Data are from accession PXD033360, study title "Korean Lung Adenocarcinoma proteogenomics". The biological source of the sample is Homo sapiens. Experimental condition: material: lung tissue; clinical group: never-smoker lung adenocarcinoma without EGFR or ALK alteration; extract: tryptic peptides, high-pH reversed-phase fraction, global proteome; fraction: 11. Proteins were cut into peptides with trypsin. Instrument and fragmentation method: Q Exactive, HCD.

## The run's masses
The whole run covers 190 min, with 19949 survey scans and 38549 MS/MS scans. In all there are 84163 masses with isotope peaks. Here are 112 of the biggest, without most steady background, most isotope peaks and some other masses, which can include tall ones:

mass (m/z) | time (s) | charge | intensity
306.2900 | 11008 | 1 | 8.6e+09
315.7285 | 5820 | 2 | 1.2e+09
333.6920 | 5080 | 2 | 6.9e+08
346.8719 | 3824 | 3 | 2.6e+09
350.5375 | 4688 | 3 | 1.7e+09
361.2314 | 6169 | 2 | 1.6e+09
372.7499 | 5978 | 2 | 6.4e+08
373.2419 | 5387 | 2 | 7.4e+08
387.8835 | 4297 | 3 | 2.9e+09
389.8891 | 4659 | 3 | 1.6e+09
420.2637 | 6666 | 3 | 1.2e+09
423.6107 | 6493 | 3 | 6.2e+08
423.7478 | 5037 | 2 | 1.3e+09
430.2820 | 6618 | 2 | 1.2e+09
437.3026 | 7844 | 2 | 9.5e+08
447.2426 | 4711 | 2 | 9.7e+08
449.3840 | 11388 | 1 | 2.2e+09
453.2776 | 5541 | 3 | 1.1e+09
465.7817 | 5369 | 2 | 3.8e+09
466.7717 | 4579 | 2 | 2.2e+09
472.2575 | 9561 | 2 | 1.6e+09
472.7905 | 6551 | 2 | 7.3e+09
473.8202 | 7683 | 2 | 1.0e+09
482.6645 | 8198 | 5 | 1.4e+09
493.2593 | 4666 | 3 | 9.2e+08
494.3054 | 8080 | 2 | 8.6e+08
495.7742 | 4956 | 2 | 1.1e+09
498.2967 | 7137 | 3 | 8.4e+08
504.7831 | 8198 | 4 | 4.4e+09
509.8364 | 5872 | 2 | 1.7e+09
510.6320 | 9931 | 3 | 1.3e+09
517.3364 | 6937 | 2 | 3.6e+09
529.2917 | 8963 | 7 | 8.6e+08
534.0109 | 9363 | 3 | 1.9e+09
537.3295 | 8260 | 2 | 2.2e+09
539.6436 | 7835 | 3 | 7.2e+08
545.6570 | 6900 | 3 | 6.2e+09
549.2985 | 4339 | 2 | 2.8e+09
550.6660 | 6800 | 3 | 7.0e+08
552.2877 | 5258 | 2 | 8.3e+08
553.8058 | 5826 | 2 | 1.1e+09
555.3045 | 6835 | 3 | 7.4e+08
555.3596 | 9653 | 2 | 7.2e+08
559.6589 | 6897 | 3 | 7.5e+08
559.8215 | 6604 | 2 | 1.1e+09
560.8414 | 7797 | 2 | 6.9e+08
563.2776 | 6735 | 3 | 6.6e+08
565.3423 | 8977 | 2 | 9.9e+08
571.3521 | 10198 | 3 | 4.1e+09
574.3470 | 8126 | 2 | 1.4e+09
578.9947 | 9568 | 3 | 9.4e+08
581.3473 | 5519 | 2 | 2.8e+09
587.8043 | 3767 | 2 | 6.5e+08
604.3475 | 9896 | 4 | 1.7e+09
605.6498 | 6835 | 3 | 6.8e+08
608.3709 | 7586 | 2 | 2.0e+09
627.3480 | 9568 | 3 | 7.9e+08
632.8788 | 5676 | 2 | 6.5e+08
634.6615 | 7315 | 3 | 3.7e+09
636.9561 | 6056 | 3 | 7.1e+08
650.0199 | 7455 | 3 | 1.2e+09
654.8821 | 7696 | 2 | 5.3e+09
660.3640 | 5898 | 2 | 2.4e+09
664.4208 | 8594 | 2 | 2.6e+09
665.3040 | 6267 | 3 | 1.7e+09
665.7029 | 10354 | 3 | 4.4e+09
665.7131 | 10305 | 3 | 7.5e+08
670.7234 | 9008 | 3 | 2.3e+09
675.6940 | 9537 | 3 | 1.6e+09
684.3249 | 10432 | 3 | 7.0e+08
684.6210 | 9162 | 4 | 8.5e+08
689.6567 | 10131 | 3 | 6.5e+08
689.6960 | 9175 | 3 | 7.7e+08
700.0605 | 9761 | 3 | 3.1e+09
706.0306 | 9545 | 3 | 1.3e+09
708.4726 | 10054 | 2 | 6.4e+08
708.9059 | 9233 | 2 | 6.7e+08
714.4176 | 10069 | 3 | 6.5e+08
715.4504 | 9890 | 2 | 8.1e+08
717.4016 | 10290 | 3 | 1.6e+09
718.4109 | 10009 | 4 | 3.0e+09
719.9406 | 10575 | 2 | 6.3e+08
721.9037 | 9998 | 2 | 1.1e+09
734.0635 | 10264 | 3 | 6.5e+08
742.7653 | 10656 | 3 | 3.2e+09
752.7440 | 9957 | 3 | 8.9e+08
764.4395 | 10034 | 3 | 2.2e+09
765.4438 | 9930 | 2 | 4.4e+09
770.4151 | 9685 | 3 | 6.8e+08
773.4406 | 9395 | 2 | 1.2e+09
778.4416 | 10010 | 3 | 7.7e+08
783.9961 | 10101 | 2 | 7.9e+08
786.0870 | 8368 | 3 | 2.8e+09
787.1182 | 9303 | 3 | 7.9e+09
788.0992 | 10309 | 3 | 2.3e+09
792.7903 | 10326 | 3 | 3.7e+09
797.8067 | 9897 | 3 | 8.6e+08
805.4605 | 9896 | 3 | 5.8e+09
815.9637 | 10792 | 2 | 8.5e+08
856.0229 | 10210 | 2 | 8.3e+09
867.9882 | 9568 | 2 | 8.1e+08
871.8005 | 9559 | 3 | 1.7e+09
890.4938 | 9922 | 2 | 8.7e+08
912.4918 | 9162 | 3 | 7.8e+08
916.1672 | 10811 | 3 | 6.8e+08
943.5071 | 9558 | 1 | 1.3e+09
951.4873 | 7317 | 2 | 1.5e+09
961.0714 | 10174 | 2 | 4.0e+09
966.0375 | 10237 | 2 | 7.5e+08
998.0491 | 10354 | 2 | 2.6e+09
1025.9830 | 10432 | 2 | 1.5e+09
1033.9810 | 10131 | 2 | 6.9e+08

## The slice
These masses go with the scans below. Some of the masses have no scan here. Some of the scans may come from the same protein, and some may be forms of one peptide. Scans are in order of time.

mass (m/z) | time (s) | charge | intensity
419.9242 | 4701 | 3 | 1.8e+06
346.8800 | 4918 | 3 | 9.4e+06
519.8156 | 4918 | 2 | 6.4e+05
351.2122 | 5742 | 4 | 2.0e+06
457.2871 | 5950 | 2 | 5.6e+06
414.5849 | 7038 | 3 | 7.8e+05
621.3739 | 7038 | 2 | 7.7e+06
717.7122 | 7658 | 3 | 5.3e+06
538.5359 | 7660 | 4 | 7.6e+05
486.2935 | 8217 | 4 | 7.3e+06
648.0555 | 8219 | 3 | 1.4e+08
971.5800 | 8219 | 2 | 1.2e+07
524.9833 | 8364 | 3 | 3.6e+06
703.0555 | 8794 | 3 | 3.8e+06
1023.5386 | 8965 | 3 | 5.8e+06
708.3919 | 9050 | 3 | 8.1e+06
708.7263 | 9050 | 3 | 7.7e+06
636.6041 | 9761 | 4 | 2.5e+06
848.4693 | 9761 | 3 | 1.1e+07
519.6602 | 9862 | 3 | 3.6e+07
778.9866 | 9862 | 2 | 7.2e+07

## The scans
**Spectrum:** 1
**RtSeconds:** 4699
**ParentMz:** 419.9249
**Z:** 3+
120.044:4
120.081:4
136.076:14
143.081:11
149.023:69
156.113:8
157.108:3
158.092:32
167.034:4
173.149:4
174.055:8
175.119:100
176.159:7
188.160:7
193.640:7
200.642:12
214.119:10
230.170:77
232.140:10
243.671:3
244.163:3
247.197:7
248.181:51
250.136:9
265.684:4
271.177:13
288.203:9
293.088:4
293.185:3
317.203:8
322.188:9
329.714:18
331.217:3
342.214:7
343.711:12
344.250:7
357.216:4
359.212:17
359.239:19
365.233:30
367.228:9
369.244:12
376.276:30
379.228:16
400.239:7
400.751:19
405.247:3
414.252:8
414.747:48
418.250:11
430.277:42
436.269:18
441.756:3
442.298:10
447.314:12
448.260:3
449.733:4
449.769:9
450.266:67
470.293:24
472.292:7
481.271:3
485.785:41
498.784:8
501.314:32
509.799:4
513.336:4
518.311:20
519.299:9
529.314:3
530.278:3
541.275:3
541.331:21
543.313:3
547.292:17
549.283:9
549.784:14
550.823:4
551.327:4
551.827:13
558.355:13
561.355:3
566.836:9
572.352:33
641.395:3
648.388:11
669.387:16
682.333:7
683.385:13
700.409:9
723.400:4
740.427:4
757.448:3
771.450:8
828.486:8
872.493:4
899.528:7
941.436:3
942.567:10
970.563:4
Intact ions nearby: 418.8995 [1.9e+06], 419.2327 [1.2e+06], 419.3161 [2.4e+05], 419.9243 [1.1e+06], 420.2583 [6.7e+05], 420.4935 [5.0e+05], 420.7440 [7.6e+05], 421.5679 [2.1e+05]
Best match: [+229.1629]-RTAQAAAALR (confidence 99%)
Annotation: 175.119 y1 | 230.170 cleaved tag | 450.266 b7^2+ | 414.747 b6^2+ | 430.277 y4 | 485.785 b8^2+ | 572.352 y6 | 158.092 y1-NH3 | 501.314 y5 | 470.293 b2-NH3 | 541.331 b3-NH3 | 359.239 y3 | 669.387 b4-NH3 | 379.228 b5^2+ | 271.177 y2-NH3 | 558.355 b3 | 683.385 y7-NH3 | 343.711 b4^2+ | 143.081 internal AA | 942.567 a8 | 214.119 internal AAA | 288.203 y2 | 700.409 y7 | 414.252 parent-NH3^3+ | 771.450 y8 | 828.486 b6 | 342.214 y3-NH3 | 899.528 b7 | 193.640 b1^2+ | 970.563 b8 | 740.427 b5-NH3 | 872.493 y9 | 157.108 y1-H2O | 441.756 b7-NH3^2+ | 244.163 b2^2+ | 757.448 b5

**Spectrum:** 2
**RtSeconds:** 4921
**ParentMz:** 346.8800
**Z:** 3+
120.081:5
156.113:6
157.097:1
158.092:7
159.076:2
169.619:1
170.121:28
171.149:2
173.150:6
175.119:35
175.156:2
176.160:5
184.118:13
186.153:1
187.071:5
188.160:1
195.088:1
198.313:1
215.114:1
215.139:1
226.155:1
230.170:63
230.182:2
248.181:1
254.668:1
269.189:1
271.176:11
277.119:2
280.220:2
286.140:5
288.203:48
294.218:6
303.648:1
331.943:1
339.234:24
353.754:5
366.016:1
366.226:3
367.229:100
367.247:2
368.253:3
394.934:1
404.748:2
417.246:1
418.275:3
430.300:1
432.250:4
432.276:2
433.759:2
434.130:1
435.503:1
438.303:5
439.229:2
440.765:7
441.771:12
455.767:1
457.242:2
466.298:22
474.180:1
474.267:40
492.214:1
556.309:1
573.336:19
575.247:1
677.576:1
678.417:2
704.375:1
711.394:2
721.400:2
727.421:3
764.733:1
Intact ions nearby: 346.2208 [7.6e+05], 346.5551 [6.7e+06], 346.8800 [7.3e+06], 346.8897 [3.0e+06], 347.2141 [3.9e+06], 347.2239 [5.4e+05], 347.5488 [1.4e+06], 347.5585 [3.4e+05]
Best match: [+229.1629]-HVVGEIR (confidence 99%)
Annotation: 367.229 b1 | 230.170 cleaved tag | 288.203 y2 | 474.267 y4 | 175.119 y1 | 339.234 a1 | 466.298 b2 | 573.336 y5 | 184.118 b1^2+ | 271.176 y2-NH3 | 158.092 y1-NH3 | 187.071 internal GE | 438.303 a2 | 286.140 internal VGE | 457.242 y4-NH3 | 159.076 internal GE-CO | 157.097 internal VG | 417.246 y3 | 556.309 y5-NH3

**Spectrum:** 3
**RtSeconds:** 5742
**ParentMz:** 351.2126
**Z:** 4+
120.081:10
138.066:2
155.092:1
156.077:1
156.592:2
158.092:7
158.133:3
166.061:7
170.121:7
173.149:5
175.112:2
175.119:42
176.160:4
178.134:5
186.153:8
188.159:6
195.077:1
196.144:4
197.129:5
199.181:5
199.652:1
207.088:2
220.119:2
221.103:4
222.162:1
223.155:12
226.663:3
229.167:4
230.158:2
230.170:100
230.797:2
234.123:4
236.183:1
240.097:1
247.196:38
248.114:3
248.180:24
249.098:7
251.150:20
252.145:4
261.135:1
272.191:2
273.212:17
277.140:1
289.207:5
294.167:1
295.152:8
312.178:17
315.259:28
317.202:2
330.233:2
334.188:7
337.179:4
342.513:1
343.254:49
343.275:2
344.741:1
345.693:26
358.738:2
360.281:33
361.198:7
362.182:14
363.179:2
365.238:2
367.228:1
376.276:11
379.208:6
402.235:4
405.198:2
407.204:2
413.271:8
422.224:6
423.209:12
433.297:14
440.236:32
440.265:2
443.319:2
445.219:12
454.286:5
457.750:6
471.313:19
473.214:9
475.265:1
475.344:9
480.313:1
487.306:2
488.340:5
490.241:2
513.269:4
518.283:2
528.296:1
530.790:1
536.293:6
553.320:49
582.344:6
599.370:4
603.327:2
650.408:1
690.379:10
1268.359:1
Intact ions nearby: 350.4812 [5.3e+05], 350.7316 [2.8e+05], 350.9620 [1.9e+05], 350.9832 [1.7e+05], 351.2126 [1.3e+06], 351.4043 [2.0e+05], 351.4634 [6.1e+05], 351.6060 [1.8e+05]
Best match: [+229.1629]-LQQLHLQHR (confidence 99%)
Annotation: 230.170 cleaved tag | 343.254 b1 | 553.320 y4 | 175.119 y1 | 440.236 y3 | 315.259 a1 | 345.693 y5^2+ | 471.313 b2 | 312.178 y2 | 423.209 y3-NH3 | 690.379 y5 | 295.152 y2-NH3 | 158.092 y1-NH3 | 457.750 y7-NH3^2+ | 422.224 y3-H2O | 379.208 internal QLH | 536.293 y4-NH3 | 582.344 b3-NH3 | 454.286 b2-NH3 | 599.370 b3 | 402.235 y6^2+ | 337.179 y5-NH3^2+ | 443.319 a2 | 156.592 y2^2+ | 230.797 y5^3+ | 294.167 y2-H2O

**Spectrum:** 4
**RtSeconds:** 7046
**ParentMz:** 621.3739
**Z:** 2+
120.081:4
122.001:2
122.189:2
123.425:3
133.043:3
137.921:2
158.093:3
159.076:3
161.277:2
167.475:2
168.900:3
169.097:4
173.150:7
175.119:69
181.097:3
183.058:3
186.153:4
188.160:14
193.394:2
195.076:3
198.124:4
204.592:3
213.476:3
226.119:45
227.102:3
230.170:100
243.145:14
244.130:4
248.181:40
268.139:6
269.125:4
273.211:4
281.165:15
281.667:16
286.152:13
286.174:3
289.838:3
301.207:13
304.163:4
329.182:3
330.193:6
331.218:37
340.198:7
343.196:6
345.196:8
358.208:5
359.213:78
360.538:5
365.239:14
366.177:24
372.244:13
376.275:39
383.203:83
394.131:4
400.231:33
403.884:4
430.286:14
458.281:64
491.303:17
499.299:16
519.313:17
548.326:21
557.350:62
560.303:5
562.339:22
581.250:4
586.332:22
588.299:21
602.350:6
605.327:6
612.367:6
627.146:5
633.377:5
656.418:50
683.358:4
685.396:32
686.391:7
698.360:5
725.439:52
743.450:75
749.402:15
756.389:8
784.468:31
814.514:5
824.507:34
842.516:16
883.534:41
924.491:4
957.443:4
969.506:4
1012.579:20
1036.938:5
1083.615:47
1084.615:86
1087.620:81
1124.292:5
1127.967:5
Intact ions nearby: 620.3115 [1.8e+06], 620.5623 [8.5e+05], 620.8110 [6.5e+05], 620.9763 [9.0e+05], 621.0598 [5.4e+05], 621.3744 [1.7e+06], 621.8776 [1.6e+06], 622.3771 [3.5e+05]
Best match: [+229.1629]-EVVVSVPQR (confidence 99%)
Annotation: 230.170 cleaved tag | 383.203 y3-NH3 | 359.213 b1 | 743.450 b5 | 175.119 y1 | 458.281 b2 | 557.350 b3 | 725.439 b5-H2O | 656.418 b4 | 226.119 internal PQ | 883.534 y8 | 331.218 a1 | 824.507 b6-H2O | 400.231 y3 | 685.396 y6 | 784.468 y7 | 586.332 y5 | 499.299 y4 | 842.516 b6 | 430.286 a2 | 286.152 y2-NH3 | 612.367 parent-H2O^2+ | 198.124 internal PQ-CO | 286.174 internal VVS | 158.093 y1-NH3

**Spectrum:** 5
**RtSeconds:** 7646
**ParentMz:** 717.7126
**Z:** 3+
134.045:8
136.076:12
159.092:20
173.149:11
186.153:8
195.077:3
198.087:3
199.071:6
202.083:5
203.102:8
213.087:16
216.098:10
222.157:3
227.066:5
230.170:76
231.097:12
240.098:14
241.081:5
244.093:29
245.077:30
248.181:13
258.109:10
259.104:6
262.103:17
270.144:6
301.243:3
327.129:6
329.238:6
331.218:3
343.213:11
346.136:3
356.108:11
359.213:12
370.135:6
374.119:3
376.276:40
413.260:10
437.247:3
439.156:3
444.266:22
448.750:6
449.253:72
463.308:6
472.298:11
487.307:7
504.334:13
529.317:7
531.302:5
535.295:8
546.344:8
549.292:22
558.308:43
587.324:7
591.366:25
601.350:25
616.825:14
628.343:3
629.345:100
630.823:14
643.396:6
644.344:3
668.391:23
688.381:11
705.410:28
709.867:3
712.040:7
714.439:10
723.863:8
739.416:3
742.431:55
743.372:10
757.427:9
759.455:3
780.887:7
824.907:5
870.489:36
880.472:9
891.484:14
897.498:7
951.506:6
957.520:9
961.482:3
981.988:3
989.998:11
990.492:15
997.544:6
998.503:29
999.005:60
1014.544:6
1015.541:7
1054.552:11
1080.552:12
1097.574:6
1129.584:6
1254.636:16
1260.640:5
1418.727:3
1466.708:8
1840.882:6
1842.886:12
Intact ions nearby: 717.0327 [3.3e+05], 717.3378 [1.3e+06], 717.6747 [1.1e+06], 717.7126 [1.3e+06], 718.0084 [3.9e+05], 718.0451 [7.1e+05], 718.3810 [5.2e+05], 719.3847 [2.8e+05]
Best match: [+229.1629]-ELGRPDAEYWNSQK[+229.1629] (confidence 99%)
Annotation: 230.170 cleaved tag | 449.253 b6^2+ | 376.276 y1 | 705.410 y4 | 591.366 y3 | 668.391 b4-NH3 | 549.292 b8^2+ | 159.092 immonium W | 1254.636 y8 | 630.823 b9^2+ | 891.484 y5 | 504.334 y2 | 136.076 immonium Y | 1080.552 b8-NH3 | 359.213 b1 | 1054.552 y6 | 343.213 b4^2+ | 688.381 y4-NH3 | 472.298 b2 | 880.472 b6-NH3 | 1466.708 y10 | 723.863 b10^2+ | 529.317 b3 | 487.307 y2-NH3 | 712.040 parent-NH3^3+ | 780.887 b11^2+ | 897.498 b6 | 1097.574 b8 | 951.506 b7-NH3 | 1260.640 b9 | 331.218 a1 | 437.247 y5-H2O^2+

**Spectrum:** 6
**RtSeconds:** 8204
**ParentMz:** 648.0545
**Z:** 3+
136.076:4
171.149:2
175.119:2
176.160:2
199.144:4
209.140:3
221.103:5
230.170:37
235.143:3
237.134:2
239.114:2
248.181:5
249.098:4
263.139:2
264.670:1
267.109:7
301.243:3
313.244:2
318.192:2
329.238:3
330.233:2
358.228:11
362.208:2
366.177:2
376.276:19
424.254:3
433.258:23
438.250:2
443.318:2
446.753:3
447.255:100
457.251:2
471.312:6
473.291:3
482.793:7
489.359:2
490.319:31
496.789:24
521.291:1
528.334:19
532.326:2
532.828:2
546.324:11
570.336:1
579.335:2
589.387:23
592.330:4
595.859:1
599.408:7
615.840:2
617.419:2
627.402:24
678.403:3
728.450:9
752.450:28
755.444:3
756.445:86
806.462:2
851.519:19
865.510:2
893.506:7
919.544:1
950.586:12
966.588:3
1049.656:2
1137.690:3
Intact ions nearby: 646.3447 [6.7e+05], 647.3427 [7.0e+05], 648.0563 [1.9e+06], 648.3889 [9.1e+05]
Best match: [+229.1629]-QIGVEHVVVYVNK[+229.1629] (confidence 99%)
Annotation: 447.255 b6^2+ | 756.445 b5 | 230.170 cleaved tag | 490.319 y2 | 752.450 y4 | 627.402 b4 | 496.789 b7^2+ | 589.387 y3 | 851.519 y5 | 528.334 b3 | 376.276 y1 | 950.586 y6 | 546.324 b8^2+ | 358.228 b1 | 728.450 a5 | 267.109 internal EH | 893.506 b6 | 599.408 a4 | 471.312 b2 | 136.076 immonium Y | 249.098 internal EH-H2O | 199.144 internal VV | 209.140 internal HV-CO | 473.291 y2-NH3 | 235.143 internal VY-CO | 237.134 internal HV | 171.149 internal VV-CO | 330.233 a1 | 438.250 b6-H2O^2+ | 263.139 internal VY | 239.114 internal EH-CO | 865.510 a6 | 1049.656 y7 | 443.318 a2 | 366.177 internal VEH | 362.208 internal VVY | 595.859 b9^2+

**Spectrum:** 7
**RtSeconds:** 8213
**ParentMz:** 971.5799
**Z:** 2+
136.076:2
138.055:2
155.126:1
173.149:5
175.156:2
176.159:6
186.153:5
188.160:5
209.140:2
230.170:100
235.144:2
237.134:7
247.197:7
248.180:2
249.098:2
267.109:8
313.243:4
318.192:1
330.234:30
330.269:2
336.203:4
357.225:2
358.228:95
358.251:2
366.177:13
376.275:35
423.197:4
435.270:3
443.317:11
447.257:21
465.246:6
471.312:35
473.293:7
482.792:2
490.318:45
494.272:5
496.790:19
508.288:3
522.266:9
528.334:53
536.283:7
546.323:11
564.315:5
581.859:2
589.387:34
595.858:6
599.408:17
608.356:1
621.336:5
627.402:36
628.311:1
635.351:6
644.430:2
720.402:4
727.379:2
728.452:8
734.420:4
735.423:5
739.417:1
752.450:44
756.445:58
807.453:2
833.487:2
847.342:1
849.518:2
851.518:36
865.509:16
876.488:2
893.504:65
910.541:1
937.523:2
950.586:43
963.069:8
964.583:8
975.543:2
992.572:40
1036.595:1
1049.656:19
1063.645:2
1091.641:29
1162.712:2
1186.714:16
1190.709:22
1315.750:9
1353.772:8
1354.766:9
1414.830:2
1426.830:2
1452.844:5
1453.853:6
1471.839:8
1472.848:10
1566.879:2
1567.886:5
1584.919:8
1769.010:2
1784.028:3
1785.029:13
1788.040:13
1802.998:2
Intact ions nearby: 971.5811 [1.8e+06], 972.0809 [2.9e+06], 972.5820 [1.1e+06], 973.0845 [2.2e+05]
Same neutral mass as scan 6, at another charge and at about the same time. The peaks in common include scan 6's b9^2+, y1, y2, y3, y4, y5, y6 and y7.
Best match: [+229.1629]-QIGVEHVVVYVNK[+229.1629] (confidence 99%)
Annotation: 230.170 cleaved tag | 358.228 b1 | 893.504 b6 | 756.445 b5 | 528.334 b3 | 490.318 y2 | 752.450 y4 | 950.586 y6 | 992.572 b7 | 851.518 y5 | 627.402 b4 | 376.275 y1 | 471.312 b2 | 589.387 y3 | 330.234 a1 | 1091.641 b8 | 1190.709 b9 | 447.257 b6^2+ | 496.790 b7^2+ | 1049.656 y7 | 599.408 a4 | 865.509 a6 | 1186.714 y8 | 366.177 internal VEH | 546.323 b8^2+ | 443.317 a2 | 1472.848 y11 isotope | 1315.750 y9 | 1354.766 b10 isotope | 1584.919 y12 | 1353.772 b10 | 267.109 internal EH | 964.583 a7 | 728.452 a5 | 1471.839 y11 | 963.069 parent-NH3^2+ | 473.293 y2-NH3 | 237.134 internal HV | 1453.853 b11 isotope | 595.858 b9^2+ | 465.246 internal VEHV | 735.423 y4-NH3 | 1452.844 b11 | 423.197 internal GVEH | 336.203 internal HVV | 435.270 internal HVVV | 1063.645 a8 | 1566.879 b12 | 1414.830 y10 | 209.140 internal HV-CO | 136.076 immonium Y | 975.543 b7-NH3 | 249.098 internal EH-H2O | 1162.712 a9 | 739.417 b5-NH3

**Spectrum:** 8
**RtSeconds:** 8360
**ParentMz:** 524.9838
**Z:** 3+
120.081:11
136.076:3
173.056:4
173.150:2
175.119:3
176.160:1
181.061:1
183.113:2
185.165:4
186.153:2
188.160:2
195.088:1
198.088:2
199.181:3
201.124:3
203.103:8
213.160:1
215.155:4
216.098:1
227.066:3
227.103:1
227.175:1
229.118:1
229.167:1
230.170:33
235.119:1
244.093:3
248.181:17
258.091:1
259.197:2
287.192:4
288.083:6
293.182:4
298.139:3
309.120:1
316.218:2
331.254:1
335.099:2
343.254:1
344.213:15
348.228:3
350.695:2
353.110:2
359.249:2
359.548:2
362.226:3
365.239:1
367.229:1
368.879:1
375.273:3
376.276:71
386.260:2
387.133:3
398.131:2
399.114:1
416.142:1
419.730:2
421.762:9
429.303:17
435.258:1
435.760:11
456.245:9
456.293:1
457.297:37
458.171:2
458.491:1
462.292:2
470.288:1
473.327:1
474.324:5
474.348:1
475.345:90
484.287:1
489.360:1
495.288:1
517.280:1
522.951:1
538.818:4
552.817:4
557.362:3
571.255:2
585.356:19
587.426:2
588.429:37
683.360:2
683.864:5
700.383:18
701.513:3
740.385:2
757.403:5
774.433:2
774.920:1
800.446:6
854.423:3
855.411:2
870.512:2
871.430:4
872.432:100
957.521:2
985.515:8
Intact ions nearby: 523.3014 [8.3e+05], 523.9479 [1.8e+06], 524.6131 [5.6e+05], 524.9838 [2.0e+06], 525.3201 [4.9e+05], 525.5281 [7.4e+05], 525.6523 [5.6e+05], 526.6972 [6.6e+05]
Best match: [+229.1629]-GGIQDGDIIVK[+229.1629] (confidence 99%)
Annotation: 872.432 b7 | 475.345 y2 | 376.276 y1 | 588.429 y3 | 457.297 b3 | 230.170 cleaved tag | 585.356 b4 | 700.383 b5 | 429.303 a3 | 344.213 b2 | 985.515 b8 | 288.083 internal DGD | 757.403 b6 | 173.056 internal DG | 185.165 internal IV-CO | 287.192 b1 | 201.124 internal DI-CO | 854.423 b7-H2O | 701.513 y4 | 557.362 a4 | 199.181 internal II-CO | 244.093 internal QD | 316.218 a2 | 359.249 y1-NH3 | 957.521 a8 | 855.411 b7-NH3 | 683.360 b5-NH3 | 259.197 a1 | 740.385 b6-NH3 | 227.175 internal II | 216.098 internal QD-CO | 416.142 internal QDGD | 213.160 internal IV | 229.118 internal DI

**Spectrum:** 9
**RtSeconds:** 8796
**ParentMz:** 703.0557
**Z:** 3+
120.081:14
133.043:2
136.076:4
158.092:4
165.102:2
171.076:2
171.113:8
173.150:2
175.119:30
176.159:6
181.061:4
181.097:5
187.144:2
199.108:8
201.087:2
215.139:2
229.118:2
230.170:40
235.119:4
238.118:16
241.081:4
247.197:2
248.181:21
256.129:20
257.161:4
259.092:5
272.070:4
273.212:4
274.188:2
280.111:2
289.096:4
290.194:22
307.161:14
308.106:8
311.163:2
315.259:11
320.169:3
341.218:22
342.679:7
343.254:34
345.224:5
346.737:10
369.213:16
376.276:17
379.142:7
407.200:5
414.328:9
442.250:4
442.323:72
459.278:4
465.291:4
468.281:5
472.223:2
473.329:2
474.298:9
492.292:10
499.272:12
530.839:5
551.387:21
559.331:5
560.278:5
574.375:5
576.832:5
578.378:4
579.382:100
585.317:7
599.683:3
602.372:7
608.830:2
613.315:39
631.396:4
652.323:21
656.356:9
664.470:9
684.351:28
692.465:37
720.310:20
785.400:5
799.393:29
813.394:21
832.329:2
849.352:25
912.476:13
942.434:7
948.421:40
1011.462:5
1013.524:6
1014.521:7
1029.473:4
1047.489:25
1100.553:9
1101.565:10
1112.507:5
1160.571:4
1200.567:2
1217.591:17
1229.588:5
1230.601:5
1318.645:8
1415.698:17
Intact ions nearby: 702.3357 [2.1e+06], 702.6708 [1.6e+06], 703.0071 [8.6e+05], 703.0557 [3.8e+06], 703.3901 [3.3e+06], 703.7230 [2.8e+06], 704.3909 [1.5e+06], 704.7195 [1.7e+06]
Best match: [+229.1629]-LVHIPTGLVVEC[+57.0215]QQER (confidence 99%)
Annotation: 579.382 b3 | 442.323 b2 | 230.170 cleaved tag | 948.421 y7 | 692.465 b4 | 343.254 b1 | 175.119 y1 | 1047.489 y8 | 849.352 y6 | 290.194 b3^2+ | 551.387 a3 | 256.129 internal PTG | 720.310 y5 | 1415.698 y12 | 1217.591 y10 | 369.213 internal IPTG | 238.118 internal PTG-H2O | 315.259 a1 | 346.737 b4^2+ | 664.470 a4 | 474.298 b7^2+ | 414.328 a2 | 1318.645 y11 | 199.108 internal PT | 171.113 internal GL | 560.278 y4 | 181.097 internal PT-H2O | 468.281 internal PTGLV | 530.839 b8^2+ | 158.092 y1-NH3 | 289.096 internal C[+57.0215]Q | 1029.473 y8-H2O | 1160.571 y9 | 465.291 b7-H2O^2+ | 133.043 immonium C(cam) | 1200.567 y10-NH3 | 832.329 y6-NH3 | 229.118 internal VE

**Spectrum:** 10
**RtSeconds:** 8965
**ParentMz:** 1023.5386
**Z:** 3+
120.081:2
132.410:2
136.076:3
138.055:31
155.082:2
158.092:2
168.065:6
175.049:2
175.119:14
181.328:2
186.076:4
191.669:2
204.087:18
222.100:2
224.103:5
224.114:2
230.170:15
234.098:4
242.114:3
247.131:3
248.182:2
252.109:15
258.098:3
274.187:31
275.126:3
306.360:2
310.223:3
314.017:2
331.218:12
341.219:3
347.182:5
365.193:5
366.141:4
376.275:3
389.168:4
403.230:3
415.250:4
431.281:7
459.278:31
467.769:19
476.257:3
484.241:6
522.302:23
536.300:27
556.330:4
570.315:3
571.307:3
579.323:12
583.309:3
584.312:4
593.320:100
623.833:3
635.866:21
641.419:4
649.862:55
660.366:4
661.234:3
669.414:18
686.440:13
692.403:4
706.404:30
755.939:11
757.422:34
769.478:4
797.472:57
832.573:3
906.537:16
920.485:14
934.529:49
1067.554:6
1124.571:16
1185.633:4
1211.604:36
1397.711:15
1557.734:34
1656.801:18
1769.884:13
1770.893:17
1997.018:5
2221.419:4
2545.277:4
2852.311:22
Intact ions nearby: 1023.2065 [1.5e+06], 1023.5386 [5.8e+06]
Best match: [+229.1629]-TQPLQHHNLLVC[+57.0215]SVSGFYPGSIEVR via the M+1 peak (confidence 99%)
Annotation: 593.320 b8^2+ | 797.472 b5 | 649.862 b9^2+ | 934.529 b6 | 1211.604 y11 | 757.422 y7 | 1557.734 y14 | 459.278 b2 | 274.187 y2 | 706.404 b10^2+ | 536.300 b7^2+ | 467.769 b6^2+ | 1656.801 y15 | 669.414 b4 | 1770.893 y16 isotope | 906.537 a6 | 1124.571 y10 | 252.109 internal HN | 230.170 cleaved tag | 1397.711 y13 | 175.119 y1 | 920.485 y8 | 1769.884 y16 | 331.218 b1 | 755.939 b11^2+ | 431.281 a2 | 1067.554 y9 | 484.241 internal PGSIE | 224.103 internal PGS-H2O | 365.193 internal HNL | 1997.018 y18 | 641.419 a4 | 556.330 b3 | 1185.633 b8 | 584.312 b8-H2O^2+ | 660.366 y6 | 769.478 a5 | 389.168 internal HHN | 583.309 internal PGSIEV | 275.126 internal HH | 242.114 internal PGS | 341.219 internal NLL | 247.131 internal HH-CO | 136.076 immonium Y | 403.230 y3 | 224.114 internal HN-CO | 120.081 immonium F | 158.092 y1-NH3 | 155.082 internal PG

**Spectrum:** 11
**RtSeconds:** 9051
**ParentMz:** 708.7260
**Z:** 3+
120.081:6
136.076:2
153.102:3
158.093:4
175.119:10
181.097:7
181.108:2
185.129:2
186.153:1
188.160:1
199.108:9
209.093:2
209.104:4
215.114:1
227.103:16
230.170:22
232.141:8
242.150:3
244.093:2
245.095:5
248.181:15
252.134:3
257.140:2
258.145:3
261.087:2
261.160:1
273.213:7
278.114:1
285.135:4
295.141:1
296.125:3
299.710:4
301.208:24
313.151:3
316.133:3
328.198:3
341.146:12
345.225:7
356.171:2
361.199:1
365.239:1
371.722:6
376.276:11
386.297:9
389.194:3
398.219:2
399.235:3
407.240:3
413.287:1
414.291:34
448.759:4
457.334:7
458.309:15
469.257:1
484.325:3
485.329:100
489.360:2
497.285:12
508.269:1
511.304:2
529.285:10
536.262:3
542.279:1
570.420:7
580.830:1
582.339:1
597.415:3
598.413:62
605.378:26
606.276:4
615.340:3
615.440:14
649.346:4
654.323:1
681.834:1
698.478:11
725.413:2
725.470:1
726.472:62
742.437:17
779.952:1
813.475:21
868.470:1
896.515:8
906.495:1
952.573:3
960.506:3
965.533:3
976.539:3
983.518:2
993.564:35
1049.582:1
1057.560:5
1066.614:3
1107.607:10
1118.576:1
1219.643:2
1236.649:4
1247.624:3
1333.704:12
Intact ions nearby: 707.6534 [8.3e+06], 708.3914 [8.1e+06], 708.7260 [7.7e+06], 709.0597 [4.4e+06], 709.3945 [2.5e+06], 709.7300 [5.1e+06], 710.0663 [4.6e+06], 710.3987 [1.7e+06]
Best match: [+229.1629]-AIALQPENPM[+15.9949]AHFLLGR via the M+1 peak (confidence 98%)
Annotation: 485.329 b3 | 726.472 b5 | 598.413 b4 | 993.564 y9-CH4SO | 414.291 b2 | 605.378 y5 | 301.208 b1 | 230.170 cleaved tag | 813.475 y7 | 742.437 y6 | 227.103 internal PE | 458.309 y4 | 1333.704 y12-CH4SO | 497.285 y9-CH4SO^2+ | 341.146 internal PEN | 698.478 a5 | 529.285 y9^2+ | 1107.607 y10-CH4SO | 175.119 y1 | 386.297 a2 | 199.108 internal PE-CO | 232.141 y2 | 896.515 y8-CH4SO | 345.225 y3 | 273.213 a1 | 457.334 a3 | 570.420 a4 | 371.722 y6^2+ | 120.081 immonium F | 245.095 internal PM[+15.9949] | 1057.560 y9 | 285.135 internal HF | 1236.649 y11-CH4SO | 209.104 internal AH | 158.093 y1-NH3 | 952.573 b7 | 1066.614 b8 | 328.198 y3-NH3 | 407.240 y7^2+ | 316.133 internal PM[+15.9949]A | 242.150 internal LQ | 960.506 y8 | 185.129 internal IA | 244.093 internal EN | 356.171 internal AHF | 257.140 internal HF-CO | 511.304 internal HFLL | 209.093 internal PE-H2O | 398.219 internal HFL | 181.108 internal AH-CO | 725.413 y6-NH3 | 1049.582 b8-NH3 | 215.114 y2-NH3 | 261.160 internal FL | 469.257 internal AHFL

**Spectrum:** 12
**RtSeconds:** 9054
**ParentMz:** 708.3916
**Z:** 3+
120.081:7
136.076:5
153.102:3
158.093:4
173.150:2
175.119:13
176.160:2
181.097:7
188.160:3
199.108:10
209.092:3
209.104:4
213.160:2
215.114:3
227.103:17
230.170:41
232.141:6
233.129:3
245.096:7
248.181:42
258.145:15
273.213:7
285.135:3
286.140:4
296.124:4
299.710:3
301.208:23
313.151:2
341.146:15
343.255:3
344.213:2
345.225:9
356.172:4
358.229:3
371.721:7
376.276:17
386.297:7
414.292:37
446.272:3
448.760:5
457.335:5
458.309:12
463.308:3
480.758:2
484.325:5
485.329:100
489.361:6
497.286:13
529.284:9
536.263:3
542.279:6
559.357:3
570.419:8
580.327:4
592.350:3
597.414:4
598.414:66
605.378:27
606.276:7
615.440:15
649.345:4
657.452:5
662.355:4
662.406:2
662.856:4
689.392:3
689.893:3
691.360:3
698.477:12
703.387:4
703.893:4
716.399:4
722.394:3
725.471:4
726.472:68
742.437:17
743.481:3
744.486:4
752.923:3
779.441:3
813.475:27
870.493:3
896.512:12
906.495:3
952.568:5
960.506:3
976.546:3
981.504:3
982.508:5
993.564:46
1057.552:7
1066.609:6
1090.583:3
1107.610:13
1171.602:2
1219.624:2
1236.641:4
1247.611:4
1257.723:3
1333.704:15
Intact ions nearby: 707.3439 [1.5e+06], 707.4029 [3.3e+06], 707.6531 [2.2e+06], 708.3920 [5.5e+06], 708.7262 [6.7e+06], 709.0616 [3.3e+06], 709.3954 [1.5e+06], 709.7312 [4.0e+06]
Best match: [+229.1629]-AIALQPENPM[+15.9949]AHFLLGR (confidence 99%)
Annotation: 485.329 b3 | 726.472 b5 | 598.414 b4 | 993.564 y9-CH4SO | 230.170 cleaved tag | 414.292 b2 | 605.378 y5 | 813.475 y7 | 301.208 b1 | 742.437 y6 | 227.103 internal PE | 341.146 internal PEN | 1333.704 y12-CH4SO | 1107.610 y10-CH4SO | 497.286 y9-CH4SO^2+ | 175.119 y1 | 896.512 y8-CH4SO | 698.477 a5 | 458.309 y4 | 199.108 internal PE-CO | 345.225 y3 | 529.284 y9^2+ | 570.419 a4 | 386.297 a2 | 120.081 immonium F | 371.721 y6^2+ | 245.096 internal PM[+15.9949] | 273.213 a1 | 232.141 y2 | 1066.609 b8 | 457.335 a3 | 952.568 b7 | 448.760 y8-CH4SO^2+ | 209.104 internal AH | 158.093 y1-NH3 | 356.172 internal AHF | 285.135 internal HF | 209.092 internal PE-H2O | 215.114 y2-NH3 | 960.506 y8 | 1171.602 y10 | 480.758 y8^2+

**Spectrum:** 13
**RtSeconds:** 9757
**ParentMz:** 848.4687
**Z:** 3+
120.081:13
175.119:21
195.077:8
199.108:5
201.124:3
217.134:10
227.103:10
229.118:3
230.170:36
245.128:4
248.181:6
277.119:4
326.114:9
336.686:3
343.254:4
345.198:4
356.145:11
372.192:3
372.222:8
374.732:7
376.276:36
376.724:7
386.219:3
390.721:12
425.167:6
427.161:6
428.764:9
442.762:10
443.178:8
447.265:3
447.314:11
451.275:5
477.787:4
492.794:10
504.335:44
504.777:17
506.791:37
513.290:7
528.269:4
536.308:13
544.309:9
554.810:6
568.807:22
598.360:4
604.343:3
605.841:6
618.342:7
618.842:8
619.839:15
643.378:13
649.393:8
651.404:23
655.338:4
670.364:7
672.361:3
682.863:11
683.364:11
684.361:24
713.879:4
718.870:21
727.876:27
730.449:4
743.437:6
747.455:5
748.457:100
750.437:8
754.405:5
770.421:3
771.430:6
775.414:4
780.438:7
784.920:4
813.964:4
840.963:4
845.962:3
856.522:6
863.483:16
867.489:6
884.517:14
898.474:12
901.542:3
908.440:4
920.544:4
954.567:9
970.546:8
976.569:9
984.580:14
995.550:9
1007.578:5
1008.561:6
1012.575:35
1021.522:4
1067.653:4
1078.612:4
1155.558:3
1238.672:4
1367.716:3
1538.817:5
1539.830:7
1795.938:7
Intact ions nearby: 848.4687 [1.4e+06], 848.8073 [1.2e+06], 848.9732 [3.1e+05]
Best match: [+229.1629]-DRGNVLQPEESLLDPFGAK[+229.1629] (confidence 99%)
Annotation: 748.457 y5 | 504.335 y3 | 506.791 b7^2+ | 230.170 cleaved tag | 376.276 y1 | 1012.575 b7 | 727.876 b11^2+ | 684.361 b10^2+ | 651.404 y4 | 718.870 b11-H2O^2+ | 863.483 y6 | 619.839 b9^2+ | 884.517 b6 | 984.580 a7 | 120.081 immonium F | 898.474 b14^2+ | 356.145 internal PEE | 447.314 y2 | 442.762 b6^2+ | 227.103 internal PE | 217.134 internal PF-CO | 976.569 y7 | 995.550 b7-NH3 | 443.178 internal PEES | 1795.938 b14 | 374.732 y5^2+ | 856.522 a6 | 743.437 a5 | 867.489 b6-NH3 | 771.430 b5 | 754.405 b5-NH3 | 199.108 internal PE-CO | 775.414 b12-H2O^2+ | 840.963 b13^2+ | 345.198 b1 | 1238.672 b9 | 655.338 b4-NH3 | 245.128 internal PF | 386.219 b5^2+ | 1367.716 b10 | 201.124 internal SL | 672.361 b4 | 336.686 b4^2+ | 229.118 internal LD

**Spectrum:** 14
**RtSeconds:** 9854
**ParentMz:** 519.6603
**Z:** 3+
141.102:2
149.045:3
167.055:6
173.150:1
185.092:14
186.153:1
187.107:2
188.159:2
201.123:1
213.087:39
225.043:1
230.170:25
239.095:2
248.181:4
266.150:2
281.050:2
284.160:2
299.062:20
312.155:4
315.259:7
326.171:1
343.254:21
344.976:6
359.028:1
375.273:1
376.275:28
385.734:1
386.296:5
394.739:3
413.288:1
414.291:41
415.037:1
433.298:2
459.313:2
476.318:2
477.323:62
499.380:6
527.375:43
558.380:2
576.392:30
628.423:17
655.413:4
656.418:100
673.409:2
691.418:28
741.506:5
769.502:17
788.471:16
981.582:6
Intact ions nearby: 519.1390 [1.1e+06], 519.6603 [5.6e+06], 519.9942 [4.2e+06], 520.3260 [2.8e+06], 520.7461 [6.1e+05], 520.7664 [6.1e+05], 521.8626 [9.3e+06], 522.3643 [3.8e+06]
Best match: [+229.1629]-LALELPDVTK[+229.1629] (confidence 99%)
Annotation: 656.418 b4 | 477.323 y2 | 527.375 b3 | 414.291 b2 | 213.087 internal PD | 576.392 y3 | 691.418 y4 | 376.275 y1 | 230.170 cleaved tag | 343.254 b1 | 769.502 b5 | 628.423 a4 | 788.471 y5 | 185.092 internal PD-CO | 315.259 a1 | 499.380 a3 | 981.582 b7 | 386.296 a2 | 741.506 a5 | 312.155 internal PDV | 394.739 y5^2+ | 673.409 y4-H2O | 459.313 y2-H2O | 558.380 y3-H2O | 326.171 internal LPD | 201.123 internal VT | 385.734 y5-H2O^2+

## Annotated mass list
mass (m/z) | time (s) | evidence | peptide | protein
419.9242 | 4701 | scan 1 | [+229.1629]-RTAQAAAALR | GALK1
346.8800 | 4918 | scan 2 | [+229.1629]-HVVGEIR | GALK1
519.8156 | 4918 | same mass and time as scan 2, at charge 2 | [+229.1629]-HVVGEIR | GALK1
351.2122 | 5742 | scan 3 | [+229.1629]-LQQLHLQHR | BMP2K
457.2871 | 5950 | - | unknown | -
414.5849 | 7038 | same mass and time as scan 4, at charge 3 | [+229.1629]-EVVVSVPQR | NUP210
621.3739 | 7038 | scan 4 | [+229.1629]-EVVVSVPQR | NUP210
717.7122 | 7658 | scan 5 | [+229.1629]-ELGRPDAEYWNSQK[+229.1629] | HLA-DRB1 (or a close relative)
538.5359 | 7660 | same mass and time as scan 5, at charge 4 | [+229.1629]-ELGRPDAEYWNSQK[+229.1629] | HLA-DRB1 (or a close relative)
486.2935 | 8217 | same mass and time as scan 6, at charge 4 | [+229.1629]-QIGVEHVVVYVNK[+229.1629] | TUFM
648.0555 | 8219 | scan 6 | [+229.1629]-QIGVEHVVVYVNK[+229.1629] | TUFM
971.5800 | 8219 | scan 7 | [+229.1629]-QIGVEHVVVYVNK[+229.1629] | TUFM
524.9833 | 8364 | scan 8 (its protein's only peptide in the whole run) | [+229.1629]-GGIQDGDIIVK[+229.1629] | HTRA3 (rests on one peptide)
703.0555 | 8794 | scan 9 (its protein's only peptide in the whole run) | [+229.1629]-LVHIPTGLVVEC[+57.0215]QQER | MTRF1 (rests on one peptide)
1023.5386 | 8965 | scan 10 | [+229.1629]-TQPLQHHNLLVC[+57.0215]SVSGFYPGSIEVR via the M+1 peak | HLA-DRB1 (or a close relative)
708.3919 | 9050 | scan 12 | [+229.1629]-AIALQPENPM[+15.9949]AHFLLGR | RMDN3
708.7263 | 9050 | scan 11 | [+229.1629]-AIALQPENPM[+15.9949]AHFLLGR via the M+1 peak | RMDN3
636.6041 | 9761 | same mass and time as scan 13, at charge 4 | [+229.1629]-DRGNVLQPEESLLDPFGAK[+229.1629] | BMP2K
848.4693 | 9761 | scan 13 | [+229.1629]-DRGNVLQPEESLLDPFGAK[+229.1629] | BMP2K
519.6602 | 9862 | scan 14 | [+229.1629]-LALELPDVTK[+229.1629] | RMDN3
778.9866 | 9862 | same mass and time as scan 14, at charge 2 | [+229.1629]-LALELPDVTK[+229.1629] | RMDN3

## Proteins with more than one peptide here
- Scans 1 and 2: 2 peptides of Galactokinase (GALK1, P51570). These scans cover residues 280-296 of its 392 residues.
- Scans 3 and 13: 2 peptides of BMP-2-inducible protein kinase (BMP2K, Q9NSY1). These scans cover residues 448-456 and 1054-1072 of its 1161 residues.
- Scans 5 and 10: 2 peptides of HLA class II histocompatibility antigen, DRB1 beta chain (HLA-DRB1, P01911). These scans cover residues 81-94 and 135-159 of its 266 residues. Each could also come from a close relative.
- Scans 11, 12 and 14: 2 peptides of Regulator of microtubule dynamics protein 3 (RMDN3, Q96TC7). These scans cover residues 355-371 and 443-452 of its 470 residues.